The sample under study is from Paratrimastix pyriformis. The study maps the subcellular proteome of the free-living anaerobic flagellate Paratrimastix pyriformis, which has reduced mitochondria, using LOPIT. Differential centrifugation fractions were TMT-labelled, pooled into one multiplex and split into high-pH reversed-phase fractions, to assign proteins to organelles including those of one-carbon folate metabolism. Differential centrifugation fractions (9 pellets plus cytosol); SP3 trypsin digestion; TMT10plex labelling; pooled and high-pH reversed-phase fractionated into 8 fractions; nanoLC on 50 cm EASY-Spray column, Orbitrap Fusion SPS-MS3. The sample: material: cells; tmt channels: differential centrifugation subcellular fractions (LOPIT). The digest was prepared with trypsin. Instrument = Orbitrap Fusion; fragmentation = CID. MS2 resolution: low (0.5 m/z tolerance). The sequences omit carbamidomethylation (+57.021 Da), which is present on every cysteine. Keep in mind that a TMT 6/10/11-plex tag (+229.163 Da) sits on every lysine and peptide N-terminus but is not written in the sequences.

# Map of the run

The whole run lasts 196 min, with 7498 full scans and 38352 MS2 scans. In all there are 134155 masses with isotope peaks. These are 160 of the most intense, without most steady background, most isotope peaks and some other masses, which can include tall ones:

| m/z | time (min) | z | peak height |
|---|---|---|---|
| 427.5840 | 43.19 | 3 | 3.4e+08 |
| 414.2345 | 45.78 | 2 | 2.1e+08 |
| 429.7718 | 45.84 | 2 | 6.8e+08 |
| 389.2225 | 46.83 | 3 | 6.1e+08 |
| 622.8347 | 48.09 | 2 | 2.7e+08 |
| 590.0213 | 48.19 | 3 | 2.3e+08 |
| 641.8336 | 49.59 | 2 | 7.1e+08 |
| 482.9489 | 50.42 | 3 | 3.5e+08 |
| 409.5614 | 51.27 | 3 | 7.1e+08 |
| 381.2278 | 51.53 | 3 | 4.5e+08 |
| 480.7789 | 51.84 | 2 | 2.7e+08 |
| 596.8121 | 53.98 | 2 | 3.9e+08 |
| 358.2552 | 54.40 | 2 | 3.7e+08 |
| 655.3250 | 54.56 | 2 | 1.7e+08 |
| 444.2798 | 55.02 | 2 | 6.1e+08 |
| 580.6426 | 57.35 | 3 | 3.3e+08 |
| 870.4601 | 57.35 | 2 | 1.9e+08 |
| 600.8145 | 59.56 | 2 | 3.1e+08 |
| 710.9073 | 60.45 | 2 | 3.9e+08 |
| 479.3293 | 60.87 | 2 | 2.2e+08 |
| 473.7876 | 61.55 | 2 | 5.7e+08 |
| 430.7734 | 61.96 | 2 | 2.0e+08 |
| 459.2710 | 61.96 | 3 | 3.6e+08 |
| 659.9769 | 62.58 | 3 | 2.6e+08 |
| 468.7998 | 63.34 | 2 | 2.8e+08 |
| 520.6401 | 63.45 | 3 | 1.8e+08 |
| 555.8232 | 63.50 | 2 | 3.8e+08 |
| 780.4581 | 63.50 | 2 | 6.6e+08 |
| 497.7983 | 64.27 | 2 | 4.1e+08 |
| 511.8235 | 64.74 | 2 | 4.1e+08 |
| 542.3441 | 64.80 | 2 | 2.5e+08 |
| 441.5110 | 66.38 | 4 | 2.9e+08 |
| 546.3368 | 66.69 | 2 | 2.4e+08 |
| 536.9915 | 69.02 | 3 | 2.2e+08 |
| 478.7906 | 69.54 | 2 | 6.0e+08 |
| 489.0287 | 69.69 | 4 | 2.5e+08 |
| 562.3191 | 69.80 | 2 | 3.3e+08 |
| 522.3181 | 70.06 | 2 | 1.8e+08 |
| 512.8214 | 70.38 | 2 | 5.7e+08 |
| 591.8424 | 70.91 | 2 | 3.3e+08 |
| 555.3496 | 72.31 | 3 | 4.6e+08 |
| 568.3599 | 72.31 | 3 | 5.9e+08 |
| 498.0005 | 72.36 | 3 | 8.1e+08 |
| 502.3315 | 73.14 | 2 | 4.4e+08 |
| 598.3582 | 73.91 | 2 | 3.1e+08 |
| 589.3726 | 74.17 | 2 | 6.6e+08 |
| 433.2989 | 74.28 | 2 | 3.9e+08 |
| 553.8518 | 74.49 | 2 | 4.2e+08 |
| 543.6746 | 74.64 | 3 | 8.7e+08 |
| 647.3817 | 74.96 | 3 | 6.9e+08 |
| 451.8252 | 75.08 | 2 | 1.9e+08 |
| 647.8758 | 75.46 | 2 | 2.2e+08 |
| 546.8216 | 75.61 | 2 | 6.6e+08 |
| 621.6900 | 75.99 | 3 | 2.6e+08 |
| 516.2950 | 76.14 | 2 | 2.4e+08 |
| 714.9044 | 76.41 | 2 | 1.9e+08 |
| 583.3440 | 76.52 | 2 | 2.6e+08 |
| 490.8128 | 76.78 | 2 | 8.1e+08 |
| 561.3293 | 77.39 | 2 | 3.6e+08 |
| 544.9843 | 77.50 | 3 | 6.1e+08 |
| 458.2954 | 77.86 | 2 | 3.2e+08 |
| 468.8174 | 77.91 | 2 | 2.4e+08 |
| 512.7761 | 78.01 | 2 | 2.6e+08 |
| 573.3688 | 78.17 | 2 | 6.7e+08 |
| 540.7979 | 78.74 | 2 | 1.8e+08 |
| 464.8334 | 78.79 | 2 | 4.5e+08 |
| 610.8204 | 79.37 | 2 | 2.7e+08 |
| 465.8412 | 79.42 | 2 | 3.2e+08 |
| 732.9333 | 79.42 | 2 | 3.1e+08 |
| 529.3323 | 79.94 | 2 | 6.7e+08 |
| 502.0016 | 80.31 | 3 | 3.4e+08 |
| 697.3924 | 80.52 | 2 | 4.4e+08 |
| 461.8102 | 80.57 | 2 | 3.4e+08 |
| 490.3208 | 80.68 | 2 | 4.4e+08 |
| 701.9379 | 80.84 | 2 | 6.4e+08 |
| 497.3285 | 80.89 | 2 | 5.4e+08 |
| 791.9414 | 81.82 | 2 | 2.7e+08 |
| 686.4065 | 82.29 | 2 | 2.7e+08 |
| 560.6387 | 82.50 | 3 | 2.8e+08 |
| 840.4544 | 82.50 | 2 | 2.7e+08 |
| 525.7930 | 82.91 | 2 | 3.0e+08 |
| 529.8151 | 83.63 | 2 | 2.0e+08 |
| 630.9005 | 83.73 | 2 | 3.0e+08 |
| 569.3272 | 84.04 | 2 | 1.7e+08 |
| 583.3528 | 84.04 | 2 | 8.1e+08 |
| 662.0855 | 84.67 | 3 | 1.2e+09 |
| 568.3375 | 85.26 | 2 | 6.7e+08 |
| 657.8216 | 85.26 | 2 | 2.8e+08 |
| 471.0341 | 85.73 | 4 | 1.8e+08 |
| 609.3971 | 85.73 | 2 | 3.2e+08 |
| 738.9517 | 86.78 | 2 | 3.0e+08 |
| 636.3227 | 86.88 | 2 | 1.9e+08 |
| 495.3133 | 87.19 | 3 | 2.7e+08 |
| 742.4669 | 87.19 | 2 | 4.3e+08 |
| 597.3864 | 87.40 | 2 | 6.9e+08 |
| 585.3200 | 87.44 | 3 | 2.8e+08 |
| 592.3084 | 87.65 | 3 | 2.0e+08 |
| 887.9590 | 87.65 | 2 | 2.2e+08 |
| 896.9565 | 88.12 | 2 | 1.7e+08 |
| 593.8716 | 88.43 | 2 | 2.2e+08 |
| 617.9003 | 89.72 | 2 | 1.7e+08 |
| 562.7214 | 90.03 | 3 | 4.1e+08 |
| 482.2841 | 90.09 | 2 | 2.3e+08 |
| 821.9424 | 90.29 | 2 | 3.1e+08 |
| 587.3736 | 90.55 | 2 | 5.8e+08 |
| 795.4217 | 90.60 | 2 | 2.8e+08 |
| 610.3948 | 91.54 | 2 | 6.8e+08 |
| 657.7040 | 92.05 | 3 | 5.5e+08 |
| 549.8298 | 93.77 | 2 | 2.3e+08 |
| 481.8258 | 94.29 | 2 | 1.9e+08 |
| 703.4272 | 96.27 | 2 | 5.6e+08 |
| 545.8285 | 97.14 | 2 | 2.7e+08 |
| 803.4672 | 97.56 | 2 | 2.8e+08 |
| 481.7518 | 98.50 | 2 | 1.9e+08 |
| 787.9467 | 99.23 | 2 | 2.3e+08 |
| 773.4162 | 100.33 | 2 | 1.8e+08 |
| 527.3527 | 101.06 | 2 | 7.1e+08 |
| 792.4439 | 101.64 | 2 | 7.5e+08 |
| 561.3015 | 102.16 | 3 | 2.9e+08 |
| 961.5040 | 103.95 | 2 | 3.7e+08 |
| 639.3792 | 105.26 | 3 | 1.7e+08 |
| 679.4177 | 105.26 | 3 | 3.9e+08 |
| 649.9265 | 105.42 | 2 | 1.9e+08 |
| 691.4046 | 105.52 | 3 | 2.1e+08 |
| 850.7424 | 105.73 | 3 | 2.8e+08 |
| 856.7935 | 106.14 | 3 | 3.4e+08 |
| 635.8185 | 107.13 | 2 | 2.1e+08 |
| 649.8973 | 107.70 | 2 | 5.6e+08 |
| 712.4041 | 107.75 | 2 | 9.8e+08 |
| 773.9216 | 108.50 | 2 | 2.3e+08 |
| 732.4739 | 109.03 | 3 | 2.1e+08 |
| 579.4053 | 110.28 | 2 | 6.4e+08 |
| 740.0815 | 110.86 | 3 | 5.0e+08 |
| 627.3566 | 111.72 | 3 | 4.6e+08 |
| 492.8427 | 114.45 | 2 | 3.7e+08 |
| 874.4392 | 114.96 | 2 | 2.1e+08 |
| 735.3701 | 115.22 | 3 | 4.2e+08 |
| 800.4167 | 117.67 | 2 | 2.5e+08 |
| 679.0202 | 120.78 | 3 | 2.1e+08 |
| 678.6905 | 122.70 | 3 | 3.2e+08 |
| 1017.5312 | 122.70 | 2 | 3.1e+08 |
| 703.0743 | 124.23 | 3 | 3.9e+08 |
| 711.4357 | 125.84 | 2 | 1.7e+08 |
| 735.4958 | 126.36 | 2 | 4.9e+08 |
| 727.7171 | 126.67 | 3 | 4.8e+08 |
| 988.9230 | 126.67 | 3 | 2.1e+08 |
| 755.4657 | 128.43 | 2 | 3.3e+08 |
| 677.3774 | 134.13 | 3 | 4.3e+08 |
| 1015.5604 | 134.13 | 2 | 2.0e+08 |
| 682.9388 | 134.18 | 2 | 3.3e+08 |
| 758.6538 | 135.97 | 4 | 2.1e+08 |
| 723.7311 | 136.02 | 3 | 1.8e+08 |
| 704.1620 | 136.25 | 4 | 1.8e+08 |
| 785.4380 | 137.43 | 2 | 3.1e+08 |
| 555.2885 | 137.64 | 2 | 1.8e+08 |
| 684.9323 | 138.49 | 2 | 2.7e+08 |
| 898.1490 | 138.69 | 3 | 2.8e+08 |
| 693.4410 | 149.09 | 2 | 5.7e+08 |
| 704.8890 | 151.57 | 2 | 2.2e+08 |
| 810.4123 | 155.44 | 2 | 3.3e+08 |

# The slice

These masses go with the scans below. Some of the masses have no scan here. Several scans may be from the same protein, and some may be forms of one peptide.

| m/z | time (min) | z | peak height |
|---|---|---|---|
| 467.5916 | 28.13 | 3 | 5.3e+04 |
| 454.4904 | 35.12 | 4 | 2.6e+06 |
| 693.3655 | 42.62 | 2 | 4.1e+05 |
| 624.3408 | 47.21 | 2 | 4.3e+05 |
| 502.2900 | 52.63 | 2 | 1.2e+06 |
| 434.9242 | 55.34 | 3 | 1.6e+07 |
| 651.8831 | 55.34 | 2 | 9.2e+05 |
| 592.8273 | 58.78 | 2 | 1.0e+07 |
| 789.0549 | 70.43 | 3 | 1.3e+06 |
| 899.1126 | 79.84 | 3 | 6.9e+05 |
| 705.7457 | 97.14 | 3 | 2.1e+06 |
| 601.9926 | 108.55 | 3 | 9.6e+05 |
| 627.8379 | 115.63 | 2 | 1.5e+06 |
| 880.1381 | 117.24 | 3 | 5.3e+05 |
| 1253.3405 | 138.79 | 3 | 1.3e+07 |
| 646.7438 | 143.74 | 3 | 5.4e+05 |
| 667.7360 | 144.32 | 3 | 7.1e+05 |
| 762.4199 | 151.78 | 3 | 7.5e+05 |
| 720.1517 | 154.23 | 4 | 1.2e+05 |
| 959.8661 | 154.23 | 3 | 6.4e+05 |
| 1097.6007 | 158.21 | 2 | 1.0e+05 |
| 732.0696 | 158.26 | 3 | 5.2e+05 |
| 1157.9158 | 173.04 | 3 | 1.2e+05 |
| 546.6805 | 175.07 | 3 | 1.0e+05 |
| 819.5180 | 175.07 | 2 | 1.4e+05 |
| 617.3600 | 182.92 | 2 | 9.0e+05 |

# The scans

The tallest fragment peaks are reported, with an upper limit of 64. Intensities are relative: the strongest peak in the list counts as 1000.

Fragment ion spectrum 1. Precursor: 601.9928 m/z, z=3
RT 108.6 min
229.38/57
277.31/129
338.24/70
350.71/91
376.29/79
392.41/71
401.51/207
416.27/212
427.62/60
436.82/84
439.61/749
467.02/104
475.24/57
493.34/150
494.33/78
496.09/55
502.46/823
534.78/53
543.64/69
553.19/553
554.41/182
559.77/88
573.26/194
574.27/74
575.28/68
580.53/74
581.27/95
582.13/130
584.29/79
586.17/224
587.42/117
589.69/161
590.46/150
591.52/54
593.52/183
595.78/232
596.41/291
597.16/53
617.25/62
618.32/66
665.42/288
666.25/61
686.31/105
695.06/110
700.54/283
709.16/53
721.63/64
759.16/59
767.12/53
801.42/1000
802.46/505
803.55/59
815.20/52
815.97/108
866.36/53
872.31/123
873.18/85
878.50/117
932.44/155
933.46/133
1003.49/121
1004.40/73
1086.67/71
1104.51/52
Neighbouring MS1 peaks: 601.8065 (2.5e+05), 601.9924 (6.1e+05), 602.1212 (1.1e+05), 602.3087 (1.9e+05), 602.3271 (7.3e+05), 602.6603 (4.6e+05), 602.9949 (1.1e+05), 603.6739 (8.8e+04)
Peak labels: y3 (416.27), y4 (553.19), y4++ (277.31), y5++ (350.71), y7 (872.31), y7++ (436.82), y9++ (559.77), b3 (573.26), b4 (686.31), b6 (932.44), b6++ (467.02), b8 (1104.51), b10++ (695.06), b9-H2O++ (617.25), b7-H2O++ or y8-H2O++ (493.34), y8++ or b7++ (502.46), y6 or b5 (801.42), y8 or b7 (1003.49), b3 13C (574.27), y7 13C (873.18)
Proposed peptides: {"TLELDMATFHQLR": "99%"}

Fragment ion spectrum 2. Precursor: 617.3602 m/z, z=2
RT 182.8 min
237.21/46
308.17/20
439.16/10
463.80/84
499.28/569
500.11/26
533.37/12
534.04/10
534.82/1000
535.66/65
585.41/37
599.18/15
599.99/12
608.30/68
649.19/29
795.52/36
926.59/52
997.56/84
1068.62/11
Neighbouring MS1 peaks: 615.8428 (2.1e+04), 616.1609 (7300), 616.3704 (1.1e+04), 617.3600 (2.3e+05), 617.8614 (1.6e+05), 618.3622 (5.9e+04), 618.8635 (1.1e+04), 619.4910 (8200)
Peak labels: y2 (237.21), y3 (308.17), y6 (649.19), b3 (585.41), b5 (795.52), b6 (926.59), b6++ (463.80), b7 (997.56), b8 (1068.62), parent-H2O++ (608.30)
Proposed peptides: {"ILEPLMAAF": "90%"}

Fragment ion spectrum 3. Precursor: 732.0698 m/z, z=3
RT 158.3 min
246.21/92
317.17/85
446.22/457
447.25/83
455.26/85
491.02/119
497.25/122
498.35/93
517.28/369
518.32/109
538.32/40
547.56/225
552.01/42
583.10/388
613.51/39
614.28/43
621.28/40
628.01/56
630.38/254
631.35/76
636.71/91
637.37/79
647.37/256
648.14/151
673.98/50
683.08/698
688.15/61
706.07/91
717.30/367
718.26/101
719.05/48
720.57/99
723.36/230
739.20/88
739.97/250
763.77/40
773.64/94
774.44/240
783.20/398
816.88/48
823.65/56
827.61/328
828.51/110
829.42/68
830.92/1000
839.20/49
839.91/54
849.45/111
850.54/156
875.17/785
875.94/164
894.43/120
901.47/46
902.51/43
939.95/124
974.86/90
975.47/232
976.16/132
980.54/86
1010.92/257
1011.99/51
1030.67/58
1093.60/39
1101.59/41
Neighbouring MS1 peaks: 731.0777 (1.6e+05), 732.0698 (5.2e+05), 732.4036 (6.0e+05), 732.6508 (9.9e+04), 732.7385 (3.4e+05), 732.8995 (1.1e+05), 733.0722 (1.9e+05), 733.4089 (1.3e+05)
Peak labels: y2 (246.21), y3 (317.17), y4 (446.22), y5 (517.28), y6 (630.38), y7 (717.30), y9 (901.47), y10 (1030.67), y11 (1101.59), y17++ (849.45), b3 (497.25), b5 (723.36), b8 (980.54), b9 (1093.60), b10++ (583.10), b11++ (647.37), b12++ (683.08), b14++ (783.20), b16++ (875.17), b17++ (939.95), b18++ (975.47), b19++ (1010.92), b12-H2O++ (673.98), y4 13C (447.25), y5 13C (518.32), y6 13C (631.35), y7 13C (718.26)
Proposed peptides: {"GPIPEEGALAEALSLAEAAR": "99%"}

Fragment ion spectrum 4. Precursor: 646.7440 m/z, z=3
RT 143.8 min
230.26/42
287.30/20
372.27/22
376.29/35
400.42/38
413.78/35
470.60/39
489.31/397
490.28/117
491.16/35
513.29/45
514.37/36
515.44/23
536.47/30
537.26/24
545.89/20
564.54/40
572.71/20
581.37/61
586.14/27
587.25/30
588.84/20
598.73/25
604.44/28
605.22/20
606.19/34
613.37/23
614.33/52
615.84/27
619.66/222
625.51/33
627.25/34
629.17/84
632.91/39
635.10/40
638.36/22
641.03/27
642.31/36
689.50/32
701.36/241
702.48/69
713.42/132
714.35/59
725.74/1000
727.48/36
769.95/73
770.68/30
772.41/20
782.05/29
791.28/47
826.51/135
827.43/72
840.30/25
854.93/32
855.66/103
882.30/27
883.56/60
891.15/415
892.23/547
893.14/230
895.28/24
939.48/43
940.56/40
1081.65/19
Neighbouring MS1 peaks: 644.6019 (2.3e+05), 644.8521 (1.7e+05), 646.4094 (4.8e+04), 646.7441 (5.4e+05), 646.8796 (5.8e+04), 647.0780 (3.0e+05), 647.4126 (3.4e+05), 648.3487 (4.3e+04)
Peak labels: y1 (376.29), y2 (489.31), y4 (701.36), y9++ (613.37), y12++ (769.95), b3 (513.29), b4 (642.31), b7 (939.48), b9 (1081.65), b10++ (619.66), b12++ (725.74), b13++ (782.05), a2 (372.27), b5 or y11++ (713.42), b6 or y13++ (826.51), y2 13C (490.28), y4 13C (702.48)
Proposed peptides: {"GLLEALLAARPDLK": "99%"}

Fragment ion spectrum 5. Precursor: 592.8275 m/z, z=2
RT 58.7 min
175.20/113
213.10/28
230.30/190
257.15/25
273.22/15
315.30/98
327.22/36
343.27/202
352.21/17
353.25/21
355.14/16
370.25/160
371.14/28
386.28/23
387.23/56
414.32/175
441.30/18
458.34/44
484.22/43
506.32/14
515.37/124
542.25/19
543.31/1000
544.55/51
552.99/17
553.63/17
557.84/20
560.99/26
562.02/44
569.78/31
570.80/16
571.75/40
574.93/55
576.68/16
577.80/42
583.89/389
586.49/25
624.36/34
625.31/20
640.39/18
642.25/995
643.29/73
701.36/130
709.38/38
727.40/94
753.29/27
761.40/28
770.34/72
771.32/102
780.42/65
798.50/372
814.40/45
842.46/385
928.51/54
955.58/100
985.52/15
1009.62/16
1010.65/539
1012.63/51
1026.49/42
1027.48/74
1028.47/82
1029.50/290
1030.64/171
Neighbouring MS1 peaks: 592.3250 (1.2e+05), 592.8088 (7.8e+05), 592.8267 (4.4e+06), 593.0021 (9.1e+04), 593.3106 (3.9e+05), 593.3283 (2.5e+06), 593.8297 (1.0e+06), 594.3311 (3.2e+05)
Peak labels: y1 (175.20), y3 (387.23), y4 (458.34), y6 (642.25), y7 (771.32), y8 (842.46), b1 (343.27), b2 (414.32), b3 (543.31), b4 (640.39), b5 (727.40), b6 (798.50), b8 (1010.65), y3-NH3 (370.25), y6-H2O (624.36), y7-H2O (753.29), b5-H2O (709.38), b6-H2O (780.42), a1 (315.30), a3 (515.37), parent-H2O++ (583.89), y3-NH3 13C (371.14), y6 13C (643.29)
Proposed peptides: {"LAEPSAPDR": "95%"}

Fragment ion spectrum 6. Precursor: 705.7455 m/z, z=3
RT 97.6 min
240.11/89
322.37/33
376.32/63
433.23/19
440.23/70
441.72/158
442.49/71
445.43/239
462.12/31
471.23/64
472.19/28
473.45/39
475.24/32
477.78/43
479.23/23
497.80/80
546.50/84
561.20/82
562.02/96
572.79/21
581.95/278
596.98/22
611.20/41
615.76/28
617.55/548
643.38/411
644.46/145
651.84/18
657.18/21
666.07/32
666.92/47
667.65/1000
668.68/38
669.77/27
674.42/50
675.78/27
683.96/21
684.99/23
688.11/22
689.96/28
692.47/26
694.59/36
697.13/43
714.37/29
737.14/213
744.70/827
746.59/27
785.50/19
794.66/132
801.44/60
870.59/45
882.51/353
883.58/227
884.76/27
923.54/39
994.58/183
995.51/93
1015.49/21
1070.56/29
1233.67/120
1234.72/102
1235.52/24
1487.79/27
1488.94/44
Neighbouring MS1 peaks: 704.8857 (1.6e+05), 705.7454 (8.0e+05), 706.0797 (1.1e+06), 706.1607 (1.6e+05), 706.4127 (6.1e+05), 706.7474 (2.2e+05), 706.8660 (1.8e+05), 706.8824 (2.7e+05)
Peak labels: y1 (376.32), y2 (475.24), y4 (643.38), y4++ (322.37), y5 (714.37), y6 (785.50), y7 (882.51), y7++ (441.72), y10++ (561.20), y11++ (596.98), b3 (471.23), b6 (794.66), b7 (923.54), b8 (994.58), b10++ (581.95), b11 (1233.67), b11++ (617.55), b12++ (666.07), b14++ (737.14), b10-H2O++ (572.79), b13-H2O++ (692.47), y3 or b9++ (546.50), y4 13C (644.46), y7 13C (883.58), b8 13C (995.51), b11 13C (1234.72)
Proposed peptides: {"AGLPPEEAPAAPAAPAVK": "99%"}

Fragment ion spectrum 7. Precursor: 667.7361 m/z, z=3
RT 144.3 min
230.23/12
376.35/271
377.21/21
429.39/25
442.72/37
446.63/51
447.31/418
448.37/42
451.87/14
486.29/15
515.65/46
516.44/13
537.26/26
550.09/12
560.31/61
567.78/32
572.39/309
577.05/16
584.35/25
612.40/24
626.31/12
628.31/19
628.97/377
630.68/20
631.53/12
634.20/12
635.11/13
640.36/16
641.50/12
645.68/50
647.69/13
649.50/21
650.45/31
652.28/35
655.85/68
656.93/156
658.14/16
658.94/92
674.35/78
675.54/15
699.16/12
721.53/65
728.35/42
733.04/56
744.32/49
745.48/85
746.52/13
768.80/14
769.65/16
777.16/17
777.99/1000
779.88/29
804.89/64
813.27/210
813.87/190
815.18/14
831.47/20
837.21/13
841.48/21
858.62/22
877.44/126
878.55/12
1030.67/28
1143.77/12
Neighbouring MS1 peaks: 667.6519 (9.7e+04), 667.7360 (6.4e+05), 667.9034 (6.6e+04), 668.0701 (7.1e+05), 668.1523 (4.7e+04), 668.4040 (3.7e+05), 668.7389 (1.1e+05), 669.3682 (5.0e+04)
Peak labels: y1 (376.35), y2 (447.31), y3 (560.31), y4 (674.35), y5 (745.48), y6 (858.62), b5 (744.32), b8 (1030.67), b8++ (515.65), b9++ (572.39), b10++ (628.97), b12++ (721.53), b13++ (777.99), b14++ (813.87), y5-NH3 (728.35), y6-NH3 (841.48), b7-H2O++ (442.72), y1 13C (377.21), y2 13C (448.37), y4 13C (675.54), y5 13C (746.52)
Proposed peptides: {"AACVLSAQLLANLAK": "99%"}

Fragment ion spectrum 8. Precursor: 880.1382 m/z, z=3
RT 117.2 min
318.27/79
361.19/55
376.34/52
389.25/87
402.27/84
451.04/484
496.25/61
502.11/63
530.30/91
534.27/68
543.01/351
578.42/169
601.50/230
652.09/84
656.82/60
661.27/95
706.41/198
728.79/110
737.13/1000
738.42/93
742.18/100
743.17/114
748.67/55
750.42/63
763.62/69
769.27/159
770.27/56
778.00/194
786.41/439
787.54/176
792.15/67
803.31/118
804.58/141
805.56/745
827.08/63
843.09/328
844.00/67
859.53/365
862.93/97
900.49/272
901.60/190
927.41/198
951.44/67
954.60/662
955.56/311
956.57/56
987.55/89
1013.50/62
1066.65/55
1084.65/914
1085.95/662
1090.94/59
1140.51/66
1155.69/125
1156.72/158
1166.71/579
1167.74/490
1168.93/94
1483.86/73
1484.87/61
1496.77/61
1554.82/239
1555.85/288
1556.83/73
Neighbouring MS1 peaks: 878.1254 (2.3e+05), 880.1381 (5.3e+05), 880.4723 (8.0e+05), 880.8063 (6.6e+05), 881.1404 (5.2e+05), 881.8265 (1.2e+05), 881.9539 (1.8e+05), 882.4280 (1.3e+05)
Peak labels: y4 (496.25), y6 (706.41), y7++ (402.27), y8 (900.49), y8++ (451.04), y9 (987.55), y10 (1084.65), y10++ (543.01), y11 (1155.69), y11++ (578.42), y14++ (737.13), y15+++ (530.30), y16++ (843.09), y18++ (927.41), b4 (786.41), b6 (954.60), b8 (1166.71), b11 (1483.86), b12 (1554.82), b12++ (778.00), y10-H2O (1066.65), b4 13C (787.54), y8 13C (901.60), b6 13C (955.56), b8 13C (1167.74), b11 13C (1484.87), b12 13C (1555.85)
Proposed peptides: {"LEWQPAPDPGYAPSPPPIIHAR": "90%"}

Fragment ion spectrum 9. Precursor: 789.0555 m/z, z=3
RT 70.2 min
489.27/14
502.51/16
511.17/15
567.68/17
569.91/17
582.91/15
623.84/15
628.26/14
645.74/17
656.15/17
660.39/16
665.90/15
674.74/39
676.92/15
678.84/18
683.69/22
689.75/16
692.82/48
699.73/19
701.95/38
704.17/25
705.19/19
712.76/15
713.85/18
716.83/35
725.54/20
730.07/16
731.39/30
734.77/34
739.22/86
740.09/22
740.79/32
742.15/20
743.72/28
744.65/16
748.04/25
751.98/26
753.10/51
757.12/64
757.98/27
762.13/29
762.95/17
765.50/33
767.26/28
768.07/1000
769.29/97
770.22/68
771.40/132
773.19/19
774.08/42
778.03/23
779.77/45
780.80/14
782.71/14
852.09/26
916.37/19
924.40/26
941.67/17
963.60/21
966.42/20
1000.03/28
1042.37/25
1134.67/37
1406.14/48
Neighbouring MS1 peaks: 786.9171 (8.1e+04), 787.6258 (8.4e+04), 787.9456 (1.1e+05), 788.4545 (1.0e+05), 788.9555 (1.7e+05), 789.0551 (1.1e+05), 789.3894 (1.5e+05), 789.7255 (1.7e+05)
Peak labels: no assignments
Proposed peptides: unassigned

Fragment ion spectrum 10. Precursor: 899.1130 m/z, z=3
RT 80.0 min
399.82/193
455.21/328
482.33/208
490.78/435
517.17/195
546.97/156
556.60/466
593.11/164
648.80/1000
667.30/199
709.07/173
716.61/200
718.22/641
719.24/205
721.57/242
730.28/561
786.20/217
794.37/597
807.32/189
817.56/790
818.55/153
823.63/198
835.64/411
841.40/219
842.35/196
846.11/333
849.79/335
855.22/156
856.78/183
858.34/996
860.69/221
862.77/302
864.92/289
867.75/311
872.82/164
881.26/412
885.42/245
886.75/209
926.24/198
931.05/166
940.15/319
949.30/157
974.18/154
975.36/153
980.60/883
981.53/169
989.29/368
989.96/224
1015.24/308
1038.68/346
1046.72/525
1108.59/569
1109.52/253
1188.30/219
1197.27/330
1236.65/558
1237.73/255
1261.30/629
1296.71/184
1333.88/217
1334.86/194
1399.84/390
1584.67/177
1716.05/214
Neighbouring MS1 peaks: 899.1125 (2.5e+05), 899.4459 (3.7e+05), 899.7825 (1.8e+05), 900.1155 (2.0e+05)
Peak labels: y4 (517.17), y6 (718.22), y7 (817.56), y9 (1108.59), y10 (1236.65), y11 (1399.84), y13 (1584.67), y17++ (1015.24), b4 (667.30), b6++ (455.21), b8++ (556.60), b10 (1296.71), b10++ (648.80), b11++ (730.28), b12++ (794.37), b14++ (940.15), b15++ (989.96), b16++ (1046.72), b19++ (1197.27), b20++ (1261.30), b11-H2O++ (721.57), b14-H2O++ (931.05), b19-H2O++ (1188.30), b7++ or y8++ (490.78), y14++ or b13++ (858.34), y8 or b7 (980.60), y14 or b13 (1716.05), y6 13C (719.24), y7 13C (818.55), y9 13C (1109.52), y10 13C (1237.73)
Proposed peptides: {"QATHNQAMGQYQQYVNSTLQR": "98%"}

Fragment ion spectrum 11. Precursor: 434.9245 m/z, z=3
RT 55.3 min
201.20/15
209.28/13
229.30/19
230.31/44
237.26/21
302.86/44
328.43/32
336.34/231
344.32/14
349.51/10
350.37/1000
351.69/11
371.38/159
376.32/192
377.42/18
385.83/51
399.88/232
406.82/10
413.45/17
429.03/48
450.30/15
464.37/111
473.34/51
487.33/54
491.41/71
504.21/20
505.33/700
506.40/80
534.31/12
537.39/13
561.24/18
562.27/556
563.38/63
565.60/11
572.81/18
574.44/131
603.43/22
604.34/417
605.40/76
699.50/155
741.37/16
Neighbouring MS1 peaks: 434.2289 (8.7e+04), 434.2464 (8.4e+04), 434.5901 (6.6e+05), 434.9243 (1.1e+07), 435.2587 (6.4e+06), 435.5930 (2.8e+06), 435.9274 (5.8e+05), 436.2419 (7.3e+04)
Peak labels: y1 (376.32), y2 (505.33), y3 (604.34), y3++ (302.86), y4++ (371.38), b2 (491.41), b3 (562.27), b4 (699.50), b4++ (350.37), b5++ (399.88), b6++ (464.37), y2-H2O (487.33), b2-H2O (473.34), parent-H2O+++ (429.03), y1 13C (377.42), y2 13C (506.40), b3 13C (563.38), y3 13C (605.40)
Proposed peptides: {"NFAHVEK": "99%"}

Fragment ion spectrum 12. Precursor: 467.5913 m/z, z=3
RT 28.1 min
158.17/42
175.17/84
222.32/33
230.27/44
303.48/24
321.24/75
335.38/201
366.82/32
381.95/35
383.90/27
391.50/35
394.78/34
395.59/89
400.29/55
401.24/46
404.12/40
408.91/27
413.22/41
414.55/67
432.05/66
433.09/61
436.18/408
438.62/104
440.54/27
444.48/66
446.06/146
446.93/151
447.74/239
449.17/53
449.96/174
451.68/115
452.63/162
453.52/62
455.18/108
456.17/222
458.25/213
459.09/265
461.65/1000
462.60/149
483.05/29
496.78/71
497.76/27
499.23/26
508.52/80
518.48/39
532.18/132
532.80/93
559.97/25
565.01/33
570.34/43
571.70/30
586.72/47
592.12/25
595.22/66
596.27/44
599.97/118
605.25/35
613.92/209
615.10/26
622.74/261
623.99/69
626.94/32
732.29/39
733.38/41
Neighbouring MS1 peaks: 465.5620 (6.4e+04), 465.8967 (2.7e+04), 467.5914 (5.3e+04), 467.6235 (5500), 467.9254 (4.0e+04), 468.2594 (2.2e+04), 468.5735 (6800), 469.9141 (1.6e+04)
Peak labels: no assignments
Proposed peptides: no confident match

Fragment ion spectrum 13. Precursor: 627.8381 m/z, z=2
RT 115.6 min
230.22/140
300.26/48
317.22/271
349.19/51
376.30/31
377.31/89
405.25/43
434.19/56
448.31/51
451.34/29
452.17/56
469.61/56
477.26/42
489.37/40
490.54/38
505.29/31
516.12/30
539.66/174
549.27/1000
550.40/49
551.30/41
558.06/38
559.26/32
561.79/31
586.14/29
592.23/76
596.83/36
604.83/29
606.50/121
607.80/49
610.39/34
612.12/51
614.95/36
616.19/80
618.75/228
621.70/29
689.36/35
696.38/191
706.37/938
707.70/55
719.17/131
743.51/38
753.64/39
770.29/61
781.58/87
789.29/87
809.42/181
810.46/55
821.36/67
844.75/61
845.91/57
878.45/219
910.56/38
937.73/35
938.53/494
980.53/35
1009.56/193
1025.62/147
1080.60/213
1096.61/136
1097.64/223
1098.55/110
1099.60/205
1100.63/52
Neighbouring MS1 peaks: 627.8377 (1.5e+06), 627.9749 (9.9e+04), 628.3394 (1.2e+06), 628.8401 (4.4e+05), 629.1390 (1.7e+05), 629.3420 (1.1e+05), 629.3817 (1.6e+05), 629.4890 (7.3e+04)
Peak labels: y3 (317.22), y6 (706.37), y7 (821.36), y8 (878.45), b1 (377.31), b2 (434.19), b3 (549.27), b4 (696.38), b5 (809.42), b6 (938.53), b7 (1009.56), b8 (1080.60), y3-NH3 (300.26), y6-NH3 (689.36), a1 (349.19), a6 (910.56), parent-H2O++ (618.75), b3 13C (550.40), b5 13C (810.46)
Proposed peptides: {"FGDFLEAAR": "99%"}

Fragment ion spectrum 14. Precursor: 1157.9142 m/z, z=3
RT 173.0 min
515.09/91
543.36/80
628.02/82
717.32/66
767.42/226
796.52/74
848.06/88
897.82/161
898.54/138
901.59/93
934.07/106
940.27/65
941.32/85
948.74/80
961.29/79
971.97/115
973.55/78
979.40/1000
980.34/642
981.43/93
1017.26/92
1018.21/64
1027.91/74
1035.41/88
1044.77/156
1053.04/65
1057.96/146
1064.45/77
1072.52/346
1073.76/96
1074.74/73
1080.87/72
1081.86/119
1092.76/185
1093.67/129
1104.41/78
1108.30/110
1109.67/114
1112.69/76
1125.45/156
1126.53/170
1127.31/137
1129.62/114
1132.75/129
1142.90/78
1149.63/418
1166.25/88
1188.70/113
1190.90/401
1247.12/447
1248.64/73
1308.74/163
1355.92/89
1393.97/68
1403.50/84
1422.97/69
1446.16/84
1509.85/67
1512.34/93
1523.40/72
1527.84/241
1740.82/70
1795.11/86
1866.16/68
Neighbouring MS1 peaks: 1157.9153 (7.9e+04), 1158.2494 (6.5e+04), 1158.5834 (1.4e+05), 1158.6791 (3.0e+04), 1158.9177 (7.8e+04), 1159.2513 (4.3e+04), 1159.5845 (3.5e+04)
Peak labels: y6 (767.42), y8 (979.40), y9 (1092.76), y10 (1149.63), b3 (543.36), b8 (1072.52), b9 (1129.62), b11 (1355.92), b13 (1527.84), b16 (1795.11), b16++ (897.82), b17 (1866.16), b21++ (1126.53), b23++ (1190.90), b24++ (1247.12), b27++ (1446.16), b13-H2O (1509.85), y8 13C (980.34), y9 13C (1093.67)
Proposed peptides: {"LAEVEGLMGPEGDPAVASVEAAGLPDWSFATR": "90%"}

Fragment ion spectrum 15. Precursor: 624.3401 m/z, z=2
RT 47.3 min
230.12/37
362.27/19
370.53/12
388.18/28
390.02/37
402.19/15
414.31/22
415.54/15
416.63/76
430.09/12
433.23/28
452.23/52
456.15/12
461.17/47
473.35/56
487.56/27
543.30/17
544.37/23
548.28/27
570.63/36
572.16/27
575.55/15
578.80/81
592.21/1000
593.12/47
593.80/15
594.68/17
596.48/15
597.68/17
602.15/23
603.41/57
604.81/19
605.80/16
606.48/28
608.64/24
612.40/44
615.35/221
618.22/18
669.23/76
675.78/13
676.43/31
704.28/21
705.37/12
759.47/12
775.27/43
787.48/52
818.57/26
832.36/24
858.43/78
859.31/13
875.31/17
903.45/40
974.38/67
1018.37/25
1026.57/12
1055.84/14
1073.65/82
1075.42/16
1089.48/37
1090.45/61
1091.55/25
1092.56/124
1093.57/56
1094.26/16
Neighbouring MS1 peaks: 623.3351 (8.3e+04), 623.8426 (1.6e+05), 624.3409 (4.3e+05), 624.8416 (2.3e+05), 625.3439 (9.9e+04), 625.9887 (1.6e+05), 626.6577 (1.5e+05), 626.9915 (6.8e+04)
Peak labels: y4 (473.35), y5 (544.37), y9 (858.43), b1 (390.02), b3 (548.28), b5 (704.28), b6 (775.27), b7 (903.45), b8 (974.38), b9 (1073.65), parent-H2O++ (615.35), b5 13C (705.37), y9 13C (859.31)
Proposed peptides: {"CSAGVAQAVR": "98%"}

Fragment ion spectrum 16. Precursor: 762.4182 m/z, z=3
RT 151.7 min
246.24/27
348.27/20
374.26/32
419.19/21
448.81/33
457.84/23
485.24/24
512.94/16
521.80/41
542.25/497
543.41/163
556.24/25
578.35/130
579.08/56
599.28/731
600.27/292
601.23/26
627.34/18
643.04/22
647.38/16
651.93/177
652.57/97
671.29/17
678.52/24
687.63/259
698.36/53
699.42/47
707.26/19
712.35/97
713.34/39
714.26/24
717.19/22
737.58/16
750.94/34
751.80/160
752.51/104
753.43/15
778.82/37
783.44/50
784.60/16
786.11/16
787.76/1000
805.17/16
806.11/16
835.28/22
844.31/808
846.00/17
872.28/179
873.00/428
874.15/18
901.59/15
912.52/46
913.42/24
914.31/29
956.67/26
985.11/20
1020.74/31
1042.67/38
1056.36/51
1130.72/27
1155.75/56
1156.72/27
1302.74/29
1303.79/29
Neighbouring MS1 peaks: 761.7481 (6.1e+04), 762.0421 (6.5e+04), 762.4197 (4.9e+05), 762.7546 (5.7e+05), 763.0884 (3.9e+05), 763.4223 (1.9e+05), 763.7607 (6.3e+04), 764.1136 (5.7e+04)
Peak labels: y2 (246.24), y3 (374.26), y5 (542.25), y6 (599.28), y7 (712.35), y8 (783.44), y9 (912.52), y14++ (750.94), b3 (485.24), b4 (556.24), b5 (627.34), b6 (698.36), b9 (1042.67), b10 (1155.75), b10++ (578.35), b11 (1302.74), b11++ (651.93), b12++ (687.63), b13++ (751.80), b14++ (787.76), b15++ (844.31), b16++ (872.28), b18++ (956.67), b19++ (1020.74), y5 13C (543.41), y6 13C (600.27), y7 13C (713.34), y8 13C (784.60), y9 13C (913.42), b10 13C (1156.72), b11 13C (1303.79)
Proposed peptides: {"AALAAASEQLFAEALGPAQAR": "99%"}

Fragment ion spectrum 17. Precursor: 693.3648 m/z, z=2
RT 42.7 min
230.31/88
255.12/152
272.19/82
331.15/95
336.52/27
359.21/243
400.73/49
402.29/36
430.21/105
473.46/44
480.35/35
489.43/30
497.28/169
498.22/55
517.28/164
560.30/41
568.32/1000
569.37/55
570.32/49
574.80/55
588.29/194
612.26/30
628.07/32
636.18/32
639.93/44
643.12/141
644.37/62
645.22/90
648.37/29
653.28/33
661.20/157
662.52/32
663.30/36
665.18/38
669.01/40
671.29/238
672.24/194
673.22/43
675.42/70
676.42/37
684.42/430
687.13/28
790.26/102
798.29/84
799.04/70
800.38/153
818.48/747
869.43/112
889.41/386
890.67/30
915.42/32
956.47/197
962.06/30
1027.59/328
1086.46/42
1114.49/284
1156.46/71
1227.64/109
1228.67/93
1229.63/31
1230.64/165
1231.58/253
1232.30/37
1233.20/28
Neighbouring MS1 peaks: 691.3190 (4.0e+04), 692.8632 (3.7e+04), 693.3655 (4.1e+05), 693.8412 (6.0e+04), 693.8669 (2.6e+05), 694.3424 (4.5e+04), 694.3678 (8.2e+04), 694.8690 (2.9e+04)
Peak labels: y2 (272.19), y4 (497.28), y5 (568.32), y7 (798.29), y8 (869.43), y9 (956.47), y10 (1027.59), b1 (359.21), b2 (430.21), b3 (517.28), b4 (588.29), b6 (818.48), b7 (889.41), b9 (1114.49), y2-NH3 (255.12), b5-H2O (671.29), b6-H2O (800.38), a1 (331.15), a2 (402.29), a4 (560.30), parent-H2O++ (684.42), y4 13C (498.22), y5 13C (569.37)
Proposed peptides: {"EASATEAPQPR": "99%"}

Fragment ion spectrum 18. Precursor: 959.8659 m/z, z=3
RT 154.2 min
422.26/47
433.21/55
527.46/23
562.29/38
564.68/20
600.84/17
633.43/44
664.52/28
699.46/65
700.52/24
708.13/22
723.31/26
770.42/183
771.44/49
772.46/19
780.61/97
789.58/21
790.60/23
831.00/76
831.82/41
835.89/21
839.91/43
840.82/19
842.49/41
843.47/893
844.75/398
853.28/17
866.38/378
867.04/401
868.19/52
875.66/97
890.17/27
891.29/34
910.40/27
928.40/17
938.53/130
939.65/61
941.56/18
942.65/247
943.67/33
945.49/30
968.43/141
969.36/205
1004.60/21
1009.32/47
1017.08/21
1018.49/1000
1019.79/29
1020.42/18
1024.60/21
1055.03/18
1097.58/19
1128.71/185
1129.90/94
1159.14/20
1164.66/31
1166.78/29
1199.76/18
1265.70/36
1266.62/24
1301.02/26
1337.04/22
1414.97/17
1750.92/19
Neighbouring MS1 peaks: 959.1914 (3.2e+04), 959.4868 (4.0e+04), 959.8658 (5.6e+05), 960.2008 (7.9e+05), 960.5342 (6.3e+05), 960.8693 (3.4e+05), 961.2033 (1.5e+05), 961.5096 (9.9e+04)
Peak labels: y2 (433.21), y3 (562.29), y4 (633.43), y6 (843.47), y6++ (422.26), y7 (942.65), y8 (1128.71), y9 (1199.76), b3 (527.46), b5 (699.46), b6 (770.42), b8 (938.53), b10 (1164.66), b11++ (664.52), b12++ (708.13), b13++ (789.58), b14++ (839.91), b15++ (875.66), b16++ (968.43), b17++ (1018.49), b13-H2O++ (780.61), b14-H2O++ (831.00), b15-H2O++ (866.38), b5 13C (700.52), b6 13C (771.44), b8 13C (939.65), y7 13C (943.67), y8 13C (1129.90)
Proposed peptides: {"ALLTAAPAPEYSYTAWVPIAEGK": "99%"}

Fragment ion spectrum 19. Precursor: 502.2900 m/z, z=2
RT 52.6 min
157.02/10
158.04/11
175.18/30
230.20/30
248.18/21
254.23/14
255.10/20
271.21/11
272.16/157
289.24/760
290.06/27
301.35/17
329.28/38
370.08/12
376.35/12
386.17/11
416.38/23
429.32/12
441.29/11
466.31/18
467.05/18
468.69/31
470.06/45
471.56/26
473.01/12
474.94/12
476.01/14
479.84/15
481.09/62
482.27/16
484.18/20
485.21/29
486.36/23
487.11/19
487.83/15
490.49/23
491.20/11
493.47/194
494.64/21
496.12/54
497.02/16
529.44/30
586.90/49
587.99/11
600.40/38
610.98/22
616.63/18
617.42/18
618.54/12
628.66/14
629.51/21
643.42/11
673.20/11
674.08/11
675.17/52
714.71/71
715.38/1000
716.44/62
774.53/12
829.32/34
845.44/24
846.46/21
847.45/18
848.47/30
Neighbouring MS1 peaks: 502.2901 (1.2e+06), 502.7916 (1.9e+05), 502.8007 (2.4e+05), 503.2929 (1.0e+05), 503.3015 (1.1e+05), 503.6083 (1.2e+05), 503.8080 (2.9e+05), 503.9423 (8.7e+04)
Peak labels: y1 (175.18), y2 (289.24), b1 (329.28), b2 (416.38), b3 (529.44), b4 (600.40), b5 (715.38), b6 (829.32), y2-NH3 (272.16), parent-H2O++ (493.47), b5 13C (716.44)
Proposed peptides: {"VSIADNR": "85%", "something unlisted": "15%"}

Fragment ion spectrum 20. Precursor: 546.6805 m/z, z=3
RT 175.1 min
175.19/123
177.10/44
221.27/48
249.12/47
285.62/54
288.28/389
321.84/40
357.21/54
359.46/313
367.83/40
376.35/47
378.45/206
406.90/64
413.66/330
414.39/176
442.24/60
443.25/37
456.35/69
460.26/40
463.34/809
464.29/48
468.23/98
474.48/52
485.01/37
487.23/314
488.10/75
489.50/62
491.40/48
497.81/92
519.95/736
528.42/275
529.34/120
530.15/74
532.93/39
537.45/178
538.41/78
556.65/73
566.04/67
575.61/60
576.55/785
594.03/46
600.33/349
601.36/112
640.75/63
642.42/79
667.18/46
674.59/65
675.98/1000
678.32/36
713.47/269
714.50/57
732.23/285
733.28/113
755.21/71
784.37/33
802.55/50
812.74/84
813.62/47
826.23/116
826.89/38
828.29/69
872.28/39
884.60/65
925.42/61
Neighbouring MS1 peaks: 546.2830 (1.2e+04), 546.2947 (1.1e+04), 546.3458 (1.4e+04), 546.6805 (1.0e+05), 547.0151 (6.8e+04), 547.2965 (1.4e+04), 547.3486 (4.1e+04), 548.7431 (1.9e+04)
Peak labels: y1 (175.19), y2 (288.28), y3 (359.46), y4 (487.23), y5 (600.33), y6 (713.47), y7 (812.74), y7++ (406.90), b5 (642.42), b6++ (378.45), b7++ (413.66), b8++ (463.34), b9++ (519.95), b10++ (576.55), b12++ (675.98), y4 13C (488.10), y5 13C (601.36), y6 13C (714.50), y7 13C (813.62)
Proposed peptides: {"NAVGALAVLLQALR": "99%"}

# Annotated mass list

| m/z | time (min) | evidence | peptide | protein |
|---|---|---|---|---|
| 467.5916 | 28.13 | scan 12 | unknown | - |
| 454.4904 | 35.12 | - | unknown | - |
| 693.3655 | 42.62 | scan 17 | EASATEAPQPR | Uncharacterized protein (A0ABQ8UG89) |
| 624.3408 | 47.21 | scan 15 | CSAGVAQAVR | Phosphatidylinositol 3-kinase 1 (A0ABQ8UWS0) |
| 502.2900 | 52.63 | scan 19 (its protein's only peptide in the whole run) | VSIADNR | Cathepsin B (A0ABQ8UV94) (rests on one peptide) |
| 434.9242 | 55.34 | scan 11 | NFAHVEK | Nucleolar protein NOP52/RRP1 (A0ABQ8UQA2) |
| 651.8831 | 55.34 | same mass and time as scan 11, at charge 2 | NFAHVEK | Nucleolar protein NOP52/RRP1 (A0ABQ8UQA2) |
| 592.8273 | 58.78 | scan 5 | LAEPSAPDR | Serine/arginine repetitive matrix protein 2 (A0ABQ8UJS0) |
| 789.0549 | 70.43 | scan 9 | unknown | - |
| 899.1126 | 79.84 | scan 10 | QATHNQAMGQYQQYVNSTLQR | Uncharacterized protein (A0ABQ8UWL0) |
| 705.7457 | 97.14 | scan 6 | AGLPPEEAPAAPAAPAVK | Serine/arginine repetitive matrix protein 2 (A0ABQ8UJS0) |
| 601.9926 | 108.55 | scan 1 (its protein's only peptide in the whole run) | TLELDMATFHQLR | COMM domain-containing protein 5 (A0ABQ8UWU2) (rests on one peptide) |
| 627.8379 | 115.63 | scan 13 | FGDFLEAAR | Uncharacterized protein (A0ABQ8UWL0) |
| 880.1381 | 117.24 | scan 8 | LEWQPAPDPGYAPSPPPIIHAR | Uncharacterized protein (A0ABQ8UG89) |
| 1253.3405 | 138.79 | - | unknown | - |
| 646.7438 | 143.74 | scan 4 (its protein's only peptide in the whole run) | GLLEALLAARPDLK | PHP domain protein (A0ABQ8V139) (rests on one peptide) |
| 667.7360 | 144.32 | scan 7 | AACVLSAQLLANLAK | Myotubularin-related protein 2 (A0ABQ8UMM0) |
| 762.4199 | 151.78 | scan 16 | AALAAASEQLFAEALGPAQAR | Myotubularin-related protein 2 (A0ABQ8UMM0) |
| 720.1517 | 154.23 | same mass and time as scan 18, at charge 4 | ALLTAAPAPEYSYTAWVPIAEGK | Phosphatidylinositol 3-kinase 1 (A0ABQ8UWS0) |
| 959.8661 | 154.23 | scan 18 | ALLTAAPAPEYSYTAWVPIAEGK | Phosphatidylinositol 3-kinase 1 (A0ABQ8UWS0) |
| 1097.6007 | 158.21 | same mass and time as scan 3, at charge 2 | GPIPEEGALAEALSLAEAAR | Myotubularin-related protein 2 (A0ABQ8UMM0) |
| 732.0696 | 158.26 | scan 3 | GPIPEEGALAEALSLAEAAR | Myotubularin-related protein 2 (A0ABQ8UMM0) |
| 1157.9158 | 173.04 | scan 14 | LAEVEGLMGPEGDPAVASVEAAGLPDWSFATR | Myotubularin-related protein 2 (A0ABQ8UMM0) |
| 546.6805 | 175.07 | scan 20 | NAVGALAVLLQALR | Myotubularin-related protein 2 (A0ABQ8UMM0) |
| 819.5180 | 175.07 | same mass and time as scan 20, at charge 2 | NAVGALAVLLQALR | Myotubularin-related protein 2 (A0ABQ8UMM0) |
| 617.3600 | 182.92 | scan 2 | ILEPLMAAF | Nucleolar protein NOP52/RRP1 (A0ABQ8UQA2) |

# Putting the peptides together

- Scans 2 and 11: 2 peptides of Nucleolar protein NOP52/RRP1 (PAPYR_3521, A0ABQ8UQA2). These scans cover residues 21-27 and 218-226 of its 470 residues.
- Scans 3, 7, 14, 16 and 20: 5 peptides of Myotubularin-related protein 2 (PAPYR_3456, A0ABQ8UMM0). These scans cover residues 1148-1161, 1638-1657, 2132-2146, 3024-3044 and 3176-3207 of its 3342 residues.
- Scans 5 and 6: 2 peptides of Serine/arginine repetitive matrix protein 2 (PAPYR_6153, A0ABQ8UJS0). These scans cover residues 146-163 and 221-229 of its 335 residues.
- Scans 8 and 17: 2 peptides of Uncharacterized protein (PAPYR_8014, A0ABQ8UG89). These scans cover residues 53-63 and 234-255 of its 455 residues.
- Scans 10 and 13: 2 peptides of Uncharacterized protein (PAPYR_196, A0ABQ8UWL0). These scans cover residues 552-560 and 599-619 of its 708 residues.
- Scans 15 and 18: 2 peptides of Phosphatidylinositol 3-kinase 1 (PAPYR_272, A0ABQ8UWS0). These scans cover residues 1195-1217 and 1567-1576 of its 1939 residues.